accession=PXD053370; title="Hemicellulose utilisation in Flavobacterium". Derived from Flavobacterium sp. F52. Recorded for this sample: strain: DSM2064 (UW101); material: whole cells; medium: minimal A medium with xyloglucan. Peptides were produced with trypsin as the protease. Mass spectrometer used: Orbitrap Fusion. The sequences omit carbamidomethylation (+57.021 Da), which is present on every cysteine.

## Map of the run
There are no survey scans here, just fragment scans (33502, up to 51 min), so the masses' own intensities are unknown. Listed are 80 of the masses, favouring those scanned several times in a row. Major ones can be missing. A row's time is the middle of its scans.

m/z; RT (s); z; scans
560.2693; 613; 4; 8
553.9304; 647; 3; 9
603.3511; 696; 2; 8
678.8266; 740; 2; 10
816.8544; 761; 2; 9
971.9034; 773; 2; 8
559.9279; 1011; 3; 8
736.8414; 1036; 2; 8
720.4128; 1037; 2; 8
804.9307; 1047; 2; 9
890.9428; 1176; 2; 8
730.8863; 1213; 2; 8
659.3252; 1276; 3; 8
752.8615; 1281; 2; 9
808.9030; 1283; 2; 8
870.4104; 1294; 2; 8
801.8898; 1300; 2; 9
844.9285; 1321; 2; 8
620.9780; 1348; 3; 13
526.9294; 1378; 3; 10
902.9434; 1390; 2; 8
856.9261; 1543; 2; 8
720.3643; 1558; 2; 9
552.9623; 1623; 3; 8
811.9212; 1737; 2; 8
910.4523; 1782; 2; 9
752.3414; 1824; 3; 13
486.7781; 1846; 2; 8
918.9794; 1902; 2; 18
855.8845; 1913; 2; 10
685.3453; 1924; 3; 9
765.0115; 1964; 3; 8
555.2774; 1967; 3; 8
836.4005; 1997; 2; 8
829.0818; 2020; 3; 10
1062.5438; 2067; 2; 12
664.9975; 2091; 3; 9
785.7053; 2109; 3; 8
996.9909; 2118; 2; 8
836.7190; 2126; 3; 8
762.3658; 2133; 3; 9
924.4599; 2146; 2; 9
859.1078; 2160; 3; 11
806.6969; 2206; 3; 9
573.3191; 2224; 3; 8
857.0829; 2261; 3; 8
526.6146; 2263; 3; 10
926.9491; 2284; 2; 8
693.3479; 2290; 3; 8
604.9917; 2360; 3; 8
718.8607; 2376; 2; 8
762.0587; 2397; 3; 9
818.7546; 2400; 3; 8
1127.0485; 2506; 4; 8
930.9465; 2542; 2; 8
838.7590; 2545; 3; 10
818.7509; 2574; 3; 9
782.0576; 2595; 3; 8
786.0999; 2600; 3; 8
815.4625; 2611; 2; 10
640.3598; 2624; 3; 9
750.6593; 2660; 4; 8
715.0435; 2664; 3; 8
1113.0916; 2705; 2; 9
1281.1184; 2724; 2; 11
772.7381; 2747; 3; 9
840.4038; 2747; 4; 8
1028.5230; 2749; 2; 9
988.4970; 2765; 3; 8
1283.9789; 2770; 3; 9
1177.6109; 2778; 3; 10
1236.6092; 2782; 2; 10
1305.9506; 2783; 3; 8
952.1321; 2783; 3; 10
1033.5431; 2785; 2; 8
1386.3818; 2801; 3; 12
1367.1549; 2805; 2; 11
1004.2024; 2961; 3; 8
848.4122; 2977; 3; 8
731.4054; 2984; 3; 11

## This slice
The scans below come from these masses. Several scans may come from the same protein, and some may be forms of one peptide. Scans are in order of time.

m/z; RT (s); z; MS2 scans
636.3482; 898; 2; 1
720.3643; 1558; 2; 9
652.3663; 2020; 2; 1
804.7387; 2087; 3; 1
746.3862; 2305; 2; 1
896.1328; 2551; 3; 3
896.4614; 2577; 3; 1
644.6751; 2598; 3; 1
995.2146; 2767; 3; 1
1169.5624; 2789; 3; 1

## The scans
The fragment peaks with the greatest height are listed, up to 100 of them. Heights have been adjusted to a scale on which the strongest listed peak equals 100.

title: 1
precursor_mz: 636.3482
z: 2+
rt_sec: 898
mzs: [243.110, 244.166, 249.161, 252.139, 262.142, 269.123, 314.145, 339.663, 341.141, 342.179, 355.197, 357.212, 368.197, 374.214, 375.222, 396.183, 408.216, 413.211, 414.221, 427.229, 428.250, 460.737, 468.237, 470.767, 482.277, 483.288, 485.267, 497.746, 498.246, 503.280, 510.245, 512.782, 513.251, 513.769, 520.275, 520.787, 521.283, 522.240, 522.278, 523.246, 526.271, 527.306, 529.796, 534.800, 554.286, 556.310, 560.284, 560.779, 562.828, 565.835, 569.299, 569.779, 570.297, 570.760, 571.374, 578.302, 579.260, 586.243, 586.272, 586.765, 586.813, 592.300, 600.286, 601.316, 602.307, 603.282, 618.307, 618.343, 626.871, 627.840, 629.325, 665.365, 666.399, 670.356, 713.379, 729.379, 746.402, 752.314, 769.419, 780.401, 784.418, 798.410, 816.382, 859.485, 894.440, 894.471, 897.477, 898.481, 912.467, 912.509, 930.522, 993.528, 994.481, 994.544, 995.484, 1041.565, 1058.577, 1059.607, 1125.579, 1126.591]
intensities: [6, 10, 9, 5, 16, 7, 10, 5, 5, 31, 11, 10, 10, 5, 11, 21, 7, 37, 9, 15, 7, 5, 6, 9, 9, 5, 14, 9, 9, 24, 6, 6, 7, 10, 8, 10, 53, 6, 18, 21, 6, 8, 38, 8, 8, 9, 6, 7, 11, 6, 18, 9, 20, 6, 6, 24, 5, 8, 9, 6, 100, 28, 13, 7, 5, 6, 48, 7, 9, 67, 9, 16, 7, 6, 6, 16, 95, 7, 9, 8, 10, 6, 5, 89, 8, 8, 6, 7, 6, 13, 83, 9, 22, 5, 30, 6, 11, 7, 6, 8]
Sequence: VNQAIKDQLDK
P(correct): 99%
Annotated peaks:
| m/z | ion |
|---|---|
| 243.110 | int NQ |
| 262.142 | y_2 |
| 314.145 | int NQA |
| 342.179 | b_3 |
| 357.212 | y_3-H2O |
| 375.222 | y_3 |
| 396.183 | b_4-NH3 |
| 413.211 | b_4 |
| 427.229 | int NQAI |
| 428.250 | int AIKD |
| 485.267 | y_4-H2O |
| 503.280 | y_4 |
| 520.787 | y_9-H2O++ |
| 521.283 | y_9-NH3++ |
| 529.796 | y_9++ |
| 554.286 | b_10-H2O++ |
| 578.302 | y_10-NH3++ |
| 586.813 | y_10++ |
| 618.307 | y_5 |
| 627.840 | p-NH3++ |
| 729.379 | y_6-NH3 |
| 746.402 | y_6 |
| 769.419 | b_7 |
| 859.485 | y_7 |
| 897.477 | b_8 |
| 898.481 | b_8 iso1 |
| 912.509 | y_8-H2O |
| 930.522 | y_8 |
| 993.528 | b_9-NH3 |
| 1041.565 | y_9-NH3 |
| 1058.577 | y_9 |
| 1125.579 | b_10 |
| 1126.591 | b_10 iso1 |

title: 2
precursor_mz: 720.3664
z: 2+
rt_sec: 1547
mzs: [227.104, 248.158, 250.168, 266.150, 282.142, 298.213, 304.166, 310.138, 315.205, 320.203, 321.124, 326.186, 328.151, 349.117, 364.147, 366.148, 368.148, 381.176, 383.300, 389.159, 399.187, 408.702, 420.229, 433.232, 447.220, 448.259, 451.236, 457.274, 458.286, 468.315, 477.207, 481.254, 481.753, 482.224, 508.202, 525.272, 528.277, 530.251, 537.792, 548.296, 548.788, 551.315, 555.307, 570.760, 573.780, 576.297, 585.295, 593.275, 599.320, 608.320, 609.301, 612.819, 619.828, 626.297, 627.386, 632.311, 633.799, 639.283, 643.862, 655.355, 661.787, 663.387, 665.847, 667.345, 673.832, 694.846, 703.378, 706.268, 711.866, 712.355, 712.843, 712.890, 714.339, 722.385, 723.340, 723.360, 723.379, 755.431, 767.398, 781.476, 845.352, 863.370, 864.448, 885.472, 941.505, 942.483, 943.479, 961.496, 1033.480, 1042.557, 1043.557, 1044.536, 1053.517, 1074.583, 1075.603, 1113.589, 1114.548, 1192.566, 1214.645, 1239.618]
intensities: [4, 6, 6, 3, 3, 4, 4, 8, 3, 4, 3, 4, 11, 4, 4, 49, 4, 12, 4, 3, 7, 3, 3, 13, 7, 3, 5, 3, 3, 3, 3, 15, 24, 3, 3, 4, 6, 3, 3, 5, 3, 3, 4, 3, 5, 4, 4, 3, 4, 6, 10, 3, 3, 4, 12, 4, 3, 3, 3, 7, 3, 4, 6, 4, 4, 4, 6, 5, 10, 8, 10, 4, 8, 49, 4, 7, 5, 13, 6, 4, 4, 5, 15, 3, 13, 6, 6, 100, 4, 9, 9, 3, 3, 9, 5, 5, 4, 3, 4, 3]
Sequence: MAYLPPKDFETK
P(correct): 90%
Annotated peaks:
| m/z | ion |
|---|---|
| 248.158 | y_2 |
| 366.148 | b_3 |
| 481.254 | y_8++ |
| 537.792 | y_9++ |
| 711.866 | p-NH3++ |
| 767.398 | y_6 |
| 864.448 | y_7 |
| 943.479 | y_8-H2O |
| 961.496 | y_8 |
| 1074.583 | y_9 |
| 1192.566 | b_10 |

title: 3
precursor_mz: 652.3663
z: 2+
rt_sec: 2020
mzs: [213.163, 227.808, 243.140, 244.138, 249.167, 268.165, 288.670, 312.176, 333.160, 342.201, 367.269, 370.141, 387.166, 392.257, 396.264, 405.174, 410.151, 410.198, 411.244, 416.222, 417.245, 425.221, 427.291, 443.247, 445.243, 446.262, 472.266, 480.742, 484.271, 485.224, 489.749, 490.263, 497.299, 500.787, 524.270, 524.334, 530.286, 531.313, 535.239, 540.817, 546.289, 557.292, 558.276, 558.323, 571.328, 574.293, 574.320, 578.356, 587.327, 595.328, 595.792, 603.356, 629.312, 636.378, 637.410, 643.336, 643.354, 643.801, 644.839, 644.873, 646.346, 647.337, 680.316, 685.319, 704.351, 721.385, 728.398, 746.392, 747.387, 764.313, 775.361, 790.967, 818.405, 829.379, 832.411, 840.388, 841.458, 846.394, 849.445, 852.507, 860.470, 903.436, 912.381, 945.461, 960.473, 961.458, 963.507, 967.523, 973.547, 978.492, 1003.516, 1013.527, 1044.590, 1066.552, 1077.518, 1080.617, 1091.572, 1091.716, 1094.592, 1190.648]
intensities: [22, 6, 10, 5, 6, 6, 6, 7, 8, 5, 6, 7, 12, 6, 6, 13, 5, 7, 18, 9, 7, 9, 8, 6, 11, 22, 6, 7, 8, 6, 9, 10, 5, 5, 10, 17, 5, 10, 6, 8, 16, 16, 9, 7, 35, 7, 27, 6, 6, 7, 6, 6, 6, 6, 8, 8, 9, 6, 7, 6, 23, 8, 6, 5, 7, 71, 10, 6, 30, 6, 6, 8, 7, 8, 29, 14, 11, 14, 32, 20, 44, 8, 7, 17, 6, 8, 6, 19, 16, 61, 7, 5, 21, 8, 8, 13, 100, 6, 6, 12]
Sequence: IVLEQFQEAVK
P(correct): 99%
Annotated peaks:
| m/z | ion |
|---|---|
| 213.163 | b_2 |
| 342.201 | int VLE |
| 416.222 | y_7-H2O++ |
| 425.221 | y_7++ |
| 446.262 | y_4 |
| 480.742 | y_8-H2O++ |
| 489.749 | y_8++ |
| 546.289 | y_9++ |
| 557.292 | y_5-NH3 |
| 574.320 | y_5 |
| 643.354 | p-H2O++ |
| 704.351 | y_6-NH3 |
| 721.385 | y_6 |
| 832.411 | y_7-NH3 |
| 841.458 | b_7-NH3 |
| 849.445 | y_7 |
| 960.473 | y_8-H2O |
| 961.458 | y_8-NH3 |
| 978.492 | y_8 |
| 1091.572 | y_9 |
| 1190.648 | y_10 |

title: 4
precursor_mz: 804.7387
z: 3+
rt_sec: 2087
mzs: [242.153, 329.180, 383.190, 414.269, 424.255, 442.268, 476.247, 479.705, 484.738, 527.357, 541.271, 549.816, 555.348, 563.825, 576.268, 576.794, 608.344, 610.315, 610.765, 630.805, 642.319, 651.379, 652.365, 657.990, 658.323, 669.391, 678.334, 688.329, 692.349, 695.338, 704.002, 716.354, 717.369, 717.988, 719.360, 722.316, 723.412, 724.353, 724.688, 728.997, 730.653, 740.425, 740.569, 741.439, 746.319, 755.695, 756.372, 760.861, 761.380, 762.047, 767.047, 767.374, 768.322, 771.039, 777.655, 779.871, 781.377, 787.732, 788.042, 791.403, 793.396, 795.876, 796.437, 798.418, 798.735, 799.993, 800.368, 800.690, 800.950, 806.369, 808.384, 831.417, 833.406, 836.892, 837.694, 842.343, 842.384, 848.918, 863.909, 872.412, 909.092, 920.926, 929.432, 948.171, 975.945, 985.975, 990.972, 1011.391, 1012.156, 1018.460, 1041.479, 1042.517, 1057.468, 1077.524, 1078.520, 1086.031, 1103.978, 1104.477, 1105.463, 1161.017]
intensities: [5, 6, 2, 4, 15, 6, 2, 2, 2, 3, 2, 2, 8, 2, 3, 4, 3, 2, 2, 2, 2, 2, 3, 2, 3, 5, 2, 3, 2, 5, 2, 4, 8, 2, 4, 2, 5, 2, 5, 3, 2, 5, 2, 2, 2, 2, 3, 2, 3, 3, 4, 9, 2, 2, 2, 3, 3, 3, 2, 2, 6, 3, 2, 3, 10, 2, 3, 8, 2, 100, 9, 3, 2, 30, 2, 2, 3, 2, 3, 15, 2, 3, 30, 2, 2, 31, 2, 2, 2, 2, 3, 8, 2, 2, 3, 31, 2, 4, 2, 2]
Sequence: LQSILNAGGENYAIHNPSTWAR
P(correct): 99%
Annotated peaks:
| m/z | ion |
|---|---|
| 242.153 | b_2 |
| 329.180 | b_3 |
| 414.269 | a_4 |
| 424.255 | b_4-H2O |
| 442.268 | b_4 |
| 484.738 | y_8++ |
| 527.357 | a_5 |
| 555.348 | b_5 |
| 576.794 | y_10++ |
| 651.379 | b_6-H2O |
| 652.365 | b_6-NH3 |
| 658.323 | y_11++ |
| 669.391 | b_6 |
| 717.369 | y_6 |
| 724.353 | y_20+++ |
| 724.688 | y_20+++ iso1 |
| 740.425 | b_7 |
| 767.047 | y_21+++ |
| 767.374 | y_21+++ iso1 |
| 779.871 | y_13++ |
| 791.403 | b_15++ |
| 798.735 | p-H2O+++ |
| 808.384 | y_14++ |
| 831.417 | y_7 |
| 836.892 | y_15++ |
| 872.412 | y_16++ |
| 920.926 | y_17-NH3++ |
| 929.432 | y_17++ |
| 985.975 | y_18++ |
| 1042.517 | y_19++ |
| 1077.524 | y_20-NH3++ |
| 1086.031 | y_20++ |

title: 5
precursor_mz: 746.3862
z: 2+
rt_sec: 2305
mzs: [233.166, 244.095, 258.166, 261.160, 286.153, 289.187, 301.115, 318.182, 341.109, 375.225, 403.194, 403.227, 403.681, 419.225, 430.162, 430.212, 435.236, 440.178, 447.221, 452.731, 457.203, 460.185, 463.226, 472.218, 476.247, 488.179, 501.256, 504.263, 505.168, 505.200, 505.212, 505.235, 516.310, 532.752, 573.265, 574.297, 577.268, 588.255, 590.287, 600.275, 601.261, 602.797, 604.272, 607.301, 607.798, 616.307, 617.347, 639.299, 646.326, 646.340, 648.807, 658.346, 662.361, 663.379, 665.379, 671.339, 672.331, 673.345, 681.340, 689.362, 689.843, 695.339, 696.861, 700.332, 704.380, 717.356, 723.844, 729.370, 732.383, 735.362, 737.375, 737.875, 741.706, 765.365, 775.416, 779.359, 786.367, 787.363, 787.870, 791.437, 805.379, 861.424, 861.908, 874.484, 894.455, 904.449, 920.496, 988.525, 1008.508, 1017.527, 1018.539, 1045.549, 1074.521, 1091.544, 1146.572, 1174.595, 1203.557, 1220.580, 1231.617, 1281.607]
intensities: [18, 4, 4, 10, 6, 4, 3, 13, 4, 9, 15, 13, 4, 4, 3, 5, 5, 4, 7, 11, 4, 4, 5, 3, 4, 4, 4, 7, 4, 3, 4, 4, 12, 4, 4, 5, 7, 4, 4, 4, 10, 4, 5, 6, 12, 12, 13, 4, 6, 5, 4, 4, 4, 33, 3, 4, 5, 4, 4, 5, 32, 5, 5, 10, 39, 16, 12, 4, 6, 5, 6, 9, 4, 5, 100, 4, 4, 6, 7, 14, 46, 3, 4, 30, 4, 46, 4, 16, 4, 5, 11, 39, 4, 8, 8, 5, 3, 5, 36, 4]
Sequence: LFGEGNVASLEDLK
P(correct): 99%
Annotated peaks:
| m/z | ion |
|---|---|
| 233.166 | a_2 |
| 261.160 | b_2 |
| 301.115 | int EGN |
| 318.182 | b_3 |
| 375.225 | y_3 |
| 419.225 | a_4 |
| 447.221 | b_4 |
| 504.263 | y_4 |
| 600.275 | b_6-H2O |
| 601.261 | b_6-NH3 |
| 607.301 | y_12-H2O++ |
| 607.798 | y_12-NH3++ |
| 616.307 | y_12++ |
| 617.347 | y_5 |
| 681.340 | y_13-NH3++ |
| 689.362 | a_7 |
| 689.843 | y_13++ |
| 700.332 | b_7-NH3 |
| 704.380 | y_6 |
| 717.356 | b_7 |
| 737.375 | p-H2O++ |
| 737.875 | p-NH3++ |
| 775.416 | y_7 |
| 874.484 | y_8 |
| 988.525 | b_10 |
| 1045.549 | y_10 |
| 1174.595 | y_11 |
| 1231.617 | y_12 |

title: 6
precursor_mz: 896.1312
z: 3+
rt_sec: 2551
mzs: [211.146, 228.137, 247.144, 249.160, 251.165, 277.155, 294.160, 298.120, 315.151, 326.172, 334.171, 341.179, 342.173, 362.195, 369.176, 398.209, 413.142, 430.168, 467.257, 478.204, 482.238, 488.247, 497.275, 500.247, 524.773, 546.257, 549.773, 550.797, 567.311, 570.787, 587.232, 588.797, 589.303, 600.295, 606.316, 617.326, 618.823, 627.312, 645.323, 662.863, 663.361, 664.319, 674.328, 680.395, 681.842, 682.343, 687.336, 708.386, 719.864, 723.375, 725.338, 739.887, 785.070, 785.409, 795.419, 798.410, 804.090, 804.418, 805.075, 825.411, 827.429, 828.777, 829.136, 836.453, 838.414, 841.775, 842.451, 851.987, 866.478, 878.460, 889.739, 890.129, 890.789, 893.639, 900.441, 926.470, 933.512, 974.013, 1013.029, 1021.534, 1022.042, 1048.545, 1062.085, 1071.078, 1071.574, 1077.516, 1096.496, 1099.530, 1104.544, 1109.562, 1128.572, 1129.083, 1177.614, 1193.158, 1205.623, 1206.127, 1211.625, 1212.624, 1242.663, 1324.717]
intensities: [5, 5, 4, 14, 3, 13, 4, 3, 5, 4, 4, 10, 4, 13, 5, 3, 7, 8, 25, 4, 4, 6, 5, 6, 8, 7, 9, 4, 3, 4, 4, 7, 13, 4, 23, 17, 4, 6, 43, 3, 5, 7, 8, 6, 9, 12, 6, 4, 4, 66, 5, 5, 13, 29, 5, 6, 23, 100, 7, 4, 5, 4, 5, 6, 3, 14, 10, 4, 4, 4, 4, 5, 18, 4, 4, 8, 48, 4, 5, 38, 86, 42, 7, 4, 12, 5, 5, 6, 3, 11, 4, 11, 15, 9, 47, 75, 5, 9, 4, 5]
Sequence: YLGPDVPQEVLLWQDPIPEVNHK
P(correct): 99%
Annotated peaks:
| m/z | ion |
|---|---|
| 249.160 | a_2 |
| 277.155 | b_2 |
| 326.172 | int DPI |
| 334.171 | b_3 |
| 362.195 | y_6++ |
| 369.176 | int GPDV |
| 398.209 | y_3 |
| 430.168 | int WQD |
| 467.257 | y_8++ |
| 497.275 | y_4 |
| 524.773 | y_9++ |
| 546.257 | b_5 |
| 567.311 | int PQEVL |
| 588.797 | y_10++ |
| 617.326 | a_6 |
| 627.312 | b_6-H2O |
| 645.323 | b_6 |
| 680.395 | int PQEVLL |
| 681.842 | y_11++ |
| 682.343 | y_11++ iso1 |
| 723.375 | y_6 |
| 785.070 | y_20+++ |
| 785.409 | y_20+++ iso1 |
| 836.453 | y_7 |
| 841.775 | y_22+++ |
| 890.129 | p-H2O+++ |
| 933.512 | y_8 |
| 1013.029 | y_17-NH3++ |
| 1021.534 | y_17++ |
| 1022.042 | y_17++ iso1 |
| 1048.545 | y_9 |
| 1062.085 | y_18-H2O++ |
| 1071.078 | y_18++ |
| 1128.572 | y_19++ |
| 1205.623 | y_21++ |
| 1206.127 | y_21++ iso1 |
| 1211.625 | b_11 |
| 1324.717 | b_12 |

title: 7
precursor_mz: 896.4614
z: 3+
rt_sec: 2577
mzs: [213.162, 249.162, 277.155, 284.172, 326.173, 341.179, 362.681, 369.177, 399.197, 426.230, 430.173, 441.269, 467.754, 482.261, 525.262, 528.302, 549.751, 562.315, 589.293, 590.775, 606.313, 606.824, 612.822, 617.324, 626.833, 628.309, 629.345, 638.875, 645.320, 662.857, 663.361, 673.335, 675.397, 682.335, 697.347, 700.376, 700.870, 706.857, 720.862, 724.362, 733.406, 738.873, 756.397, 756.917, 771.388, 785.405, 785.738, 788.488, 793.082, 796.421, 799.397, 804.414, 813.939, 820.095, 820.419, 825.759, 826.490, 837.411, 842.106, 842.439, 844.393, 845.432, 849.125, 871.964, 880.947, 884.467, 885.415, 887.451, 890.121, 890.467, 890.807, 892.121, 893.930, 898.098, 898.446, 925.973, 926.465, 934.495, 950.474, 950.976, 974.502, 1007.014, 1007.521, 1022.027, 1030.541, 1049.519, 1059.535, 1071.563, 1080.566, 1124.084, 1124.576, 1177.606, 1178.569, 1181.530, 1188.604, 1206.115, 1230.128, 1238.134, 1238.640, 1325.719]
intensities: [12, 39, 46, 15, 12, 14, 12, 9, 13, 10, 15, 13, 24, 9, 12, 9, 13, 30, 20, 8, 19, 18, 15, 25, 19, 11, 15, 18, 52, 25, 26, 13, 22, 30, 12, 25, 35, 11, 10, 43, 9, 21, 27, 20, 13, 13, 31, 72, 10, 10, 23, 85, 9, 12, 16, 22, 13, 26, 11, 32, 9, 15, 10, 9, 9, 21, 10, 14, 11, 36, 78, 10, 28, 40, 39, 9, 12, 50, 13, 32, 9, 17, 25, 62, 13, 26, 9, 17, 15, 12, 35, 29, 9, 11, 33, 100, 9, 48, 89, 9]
Relative to scan 6, this peptide measures about 0.99 Da heavier. The peaks in common include that scan's b_2 and b_6. Moved by the same mass, divided by the ion's charge: that scan's y_3 to 399.197, y_6 to 724.362, y_6++ to 362.681, y_8 to 934.495, y_8++ to 467.754.
Sequence: YLGPDVPQEVLLWQDPIPEVN(+0.98)HK
P(correct): 98%
Annotated peaks:
| m/z | ion |
|---|---|
| 249.162 | a_2 |
| 277.155 | b_2 |
| 284.172 | y_2 |
| 362.681 | y_6++ |
| 369.177 | int GPDV |
| 399.197 | y_3 |
| 430.173 | int WQD |
| 467.754 | y_8++ |
| 525.262 | y_9++ |
| 589.293 | y_10++ |
| 617.324 | a_6 |
| 645.320 | b_6 |
| 673.335 | y_11-H2O++ |
| 682.335 | y_11++ |
| 724.362 | y_6 |
| 738.873 | y_12++ |
| 785.405 | y_20+++ |
| 785.738 | y_20+++ iso1 |
| 804.414 | y_21+++ |
| 820.419 | y_7-NH3 |
| 842.106 | y_22+++ |
| 842.439 | y_22+++ iso1 |
| 890.467 | p-H2O+++ |
| 890.807 | p-H2O+++ iso1 |
| 934.495 | y_8 |
| 1022.027 | y_17++ |
| 1049.519 | y_9 |
| 1071.563 | y_18++ |
| 1206.115 | y_21++ |

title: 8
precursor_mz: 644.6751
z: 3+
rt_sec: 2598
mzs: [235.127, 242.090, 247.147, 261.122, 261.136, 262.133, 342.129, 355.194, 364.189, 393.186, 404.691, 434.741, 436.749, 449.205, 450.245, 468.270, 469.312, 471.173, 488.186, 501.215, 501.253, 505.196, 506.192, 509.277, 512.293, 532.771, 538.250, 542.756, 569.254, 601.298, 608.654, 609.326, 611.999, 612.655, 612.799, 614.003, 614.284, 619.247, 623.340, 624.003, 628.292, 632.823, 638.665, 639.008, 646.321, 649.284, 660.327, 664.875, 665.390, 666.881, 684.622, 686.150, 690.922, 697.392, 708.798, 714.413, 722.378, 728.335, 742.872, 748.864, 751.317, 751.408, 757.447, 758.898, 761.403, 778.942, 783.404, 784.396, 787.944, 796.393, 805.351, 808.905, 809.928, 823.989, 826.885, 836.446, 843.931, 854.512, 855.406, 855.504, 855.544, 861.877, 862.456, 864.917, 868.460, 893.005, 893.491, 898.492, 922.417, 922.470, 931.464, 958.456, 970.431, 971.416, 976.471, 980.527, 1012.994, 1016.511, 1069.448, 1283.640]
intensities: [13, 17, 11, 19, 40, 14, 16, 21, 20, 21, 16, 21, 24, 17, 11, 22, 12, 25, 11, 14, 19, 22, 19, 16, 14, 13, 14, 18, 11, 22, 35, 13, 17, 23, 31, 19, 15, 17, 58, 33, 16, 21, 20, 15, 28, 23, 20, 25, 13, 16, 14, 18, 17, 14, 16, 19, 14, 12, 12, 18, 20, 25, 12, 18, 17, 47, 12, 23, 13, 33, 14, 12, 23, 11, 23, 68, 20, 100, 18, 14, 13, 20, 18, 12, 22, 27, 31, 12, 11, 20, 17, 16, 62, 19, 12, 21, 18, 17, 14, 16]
Sequence: M(+15.99)LDEVSLFLHLVEDKK
P(correct): 90%
Annotated peaks:
| m/z | ion |
|---|---|
| 261.122 | b_2 |
| 434.741 | y_7++ |
| 505.196 | b_4 |
| 601.298 | b_10++ |
| 623.340 | p-CH4SO+++ |
| 638.665 | p-H2O+++ |
| 639.008 | p-NH3+++ |
| 664.875 | y_11++ |
| 714.413 | y_12++ |
| 778.942 | y_13++ |
| 836.446 | y_14++ |
| 893.005 | y_15++ |

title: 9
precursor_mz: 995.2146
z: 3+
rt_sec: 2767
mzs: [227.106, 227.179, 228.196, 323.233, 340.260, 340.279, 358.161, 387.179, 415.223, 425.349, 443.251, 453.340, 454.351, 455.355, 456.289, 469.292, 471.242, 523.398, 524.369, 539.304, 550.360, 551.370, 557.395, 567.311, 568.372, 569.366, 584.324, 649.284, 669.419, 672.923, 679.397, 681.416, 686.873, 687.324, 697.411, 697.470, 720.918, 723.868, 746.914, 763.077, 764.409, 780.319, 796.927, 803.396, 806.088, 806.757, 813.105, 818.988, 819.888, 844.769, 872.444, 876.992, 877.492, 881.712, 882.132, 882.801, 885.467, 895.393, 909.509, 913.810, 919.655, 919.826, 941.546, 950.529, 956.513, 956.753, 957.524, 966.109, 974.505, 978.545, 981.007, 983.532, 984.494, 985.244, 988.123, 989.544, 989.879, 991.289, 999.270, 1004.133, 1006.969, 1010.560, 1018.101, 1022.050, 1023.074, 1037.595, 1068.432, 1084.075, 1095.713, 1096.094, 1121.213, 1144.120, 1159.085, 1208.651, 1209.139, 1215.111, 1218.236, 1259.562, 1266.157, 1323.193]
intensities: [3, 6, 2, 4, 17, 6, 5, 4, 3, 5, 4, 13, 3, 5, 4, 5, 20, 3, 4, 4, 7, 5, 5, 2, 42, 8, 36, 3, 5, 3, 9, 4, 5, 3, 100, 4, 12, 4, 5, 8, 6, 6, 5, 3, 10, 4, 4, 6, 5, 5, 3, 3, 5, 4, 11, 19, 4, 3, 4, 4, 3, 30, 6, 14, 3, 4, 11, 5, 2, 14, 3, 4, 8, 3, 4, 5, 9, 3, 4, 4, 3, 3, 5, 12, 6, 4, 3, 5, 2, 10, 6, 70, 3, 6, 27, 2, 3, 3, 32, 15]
Sequence: LLILDEPFSGFDPVNANVIKDEILALK
P(correct): 90%
Annotated peaks:
| m/z | ion |
|---|---|
| 227.179 | b_2 |
| 340.260 | b_3 |
| 358.161 | int LDE |
| 425.349 | a_4 |
| 453.340 | b_4 |
| 456.289 | y_8-H2O++ |
| 471.242 | int ILDE |
| 550.360 | b_5-H2O |
| 557.395 | y_5 |
| 568.372 | b_5 |
| 669.419 | y_6-NH3 |
| 679.397 | b_6-H2O |
| 697.411 | b_6 |
| 720.918 | y_13++ |
| 818.988 | y_15++ |
| 882.132 | y_24+++ |
| 919.826 | y_25+++ |
| 941.546 | b_8 |
| 957.524 | y_26+++ |
| 978.545 | y_18++ |
| 989.544 | p-NH3+++ |
| 989.879 | p-NH3+++ iso1 |
| 1010.560 | b_9-H2O |
| 1022.050 | y_19++ |
| 1144.120 | y_21++ |
| 1208.651 | y_22++ |
| 1266.157 | y_23++ |

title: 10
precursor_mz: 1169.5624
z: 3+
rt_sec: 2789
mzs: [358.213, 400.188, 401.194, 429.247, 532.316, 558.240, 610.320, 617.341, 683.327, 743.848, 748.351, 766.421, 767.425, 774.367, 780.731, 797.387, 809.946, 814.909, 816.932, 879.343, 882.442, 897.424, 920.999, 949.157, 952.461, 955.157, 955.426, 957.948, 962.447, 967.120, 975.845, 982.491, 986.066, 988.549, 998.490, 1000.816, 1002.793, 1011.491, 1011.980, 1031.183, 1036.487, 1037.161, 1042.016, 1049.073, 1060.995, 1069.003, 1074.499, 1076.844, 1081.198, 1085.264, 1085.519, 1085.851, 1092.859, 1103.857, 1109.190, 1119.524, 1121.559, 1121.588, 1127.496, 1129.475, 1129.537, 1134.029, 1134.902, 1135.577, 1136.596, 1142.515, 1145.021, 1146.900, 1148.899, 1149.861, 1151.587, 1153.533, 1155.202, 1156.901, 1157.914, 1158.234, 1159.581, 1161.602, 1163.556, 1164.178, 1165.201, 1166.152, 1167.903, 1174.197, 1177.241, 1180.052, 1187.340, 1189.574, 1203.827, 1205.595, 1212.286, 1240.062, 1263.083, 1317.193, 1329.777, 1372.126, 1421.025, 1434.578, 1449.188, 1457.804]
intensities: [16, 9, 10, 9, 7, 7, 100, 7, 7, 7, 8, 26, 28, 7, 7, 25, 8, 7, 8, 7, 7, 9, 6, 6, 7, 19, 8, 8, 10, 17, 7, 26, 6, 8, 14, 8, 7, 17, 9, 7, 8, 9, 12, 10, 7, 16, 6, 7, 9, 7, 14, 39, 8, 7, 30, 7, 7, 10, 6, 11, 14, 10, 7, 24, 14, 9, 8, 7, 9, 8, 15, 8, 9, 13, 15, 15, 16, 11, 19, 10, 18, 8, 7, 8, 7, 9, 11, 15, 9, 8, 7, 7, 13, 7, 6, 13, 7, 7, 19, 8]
Sequence: VLTNHTNEDVIEEVAEEVNELM(+15.99)SERPIFAY
P(correct): 90%
Annotated peaks:
| m/z | ion |
|---|---|
| 358.213 | int PIF |
| 400.188 | y_3 |
| 429.247 | int PIFA |
| 610.320 | y_5 |
| 683.327 | b_12++ |
| 766.421 | y_6 |
| 797.387 | b_14++ |
| 897.424 | b_16++ |
| 982.491 | y_8 |
| 998.490 | y_17-NH3++ |
| 1011.491 | b_18++ |
| 1127.496 | y_19-NH3++ |
| 1129.537 | y_9 |
| 1163.556 | p-H2O+++ |
| 1189.574 | b_21++ |
| 1263.083 | b_22++ |
| 1449.188 | b_25++ |

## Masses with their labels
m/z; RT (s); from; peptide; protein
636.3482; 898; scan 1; VNQAIKDQLDK; Acetylornithine/succinyldiaminopimelate/putrescine aminotransferase (A0ABY0LH56)
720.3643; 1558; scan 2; MAYLPPKDFETK; -
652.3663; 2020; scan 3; IVLEQFQEAVK; -
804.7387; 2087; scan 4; LQSILNAGGENYAIHNPSTWAR; -
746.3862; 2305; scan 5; LFGEGNVASLEDLK; -
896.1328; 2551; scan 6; YLGPDVPQEVLLWQDPIPEVNHK; -
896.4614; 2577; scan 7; YLGPDVPQEVLLWQDPIPEVN(+0.98)HK; -
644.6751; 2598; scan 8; M(+15.99)LDEVSLFLHLVEDKK; -
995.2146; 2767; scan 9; LLILDEPFSGFDPVNANVIKDEILALK; -
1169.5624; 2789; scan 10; VLTNHTNEDVIEEVAEEVNELM(+15.99)SERPIFAY; -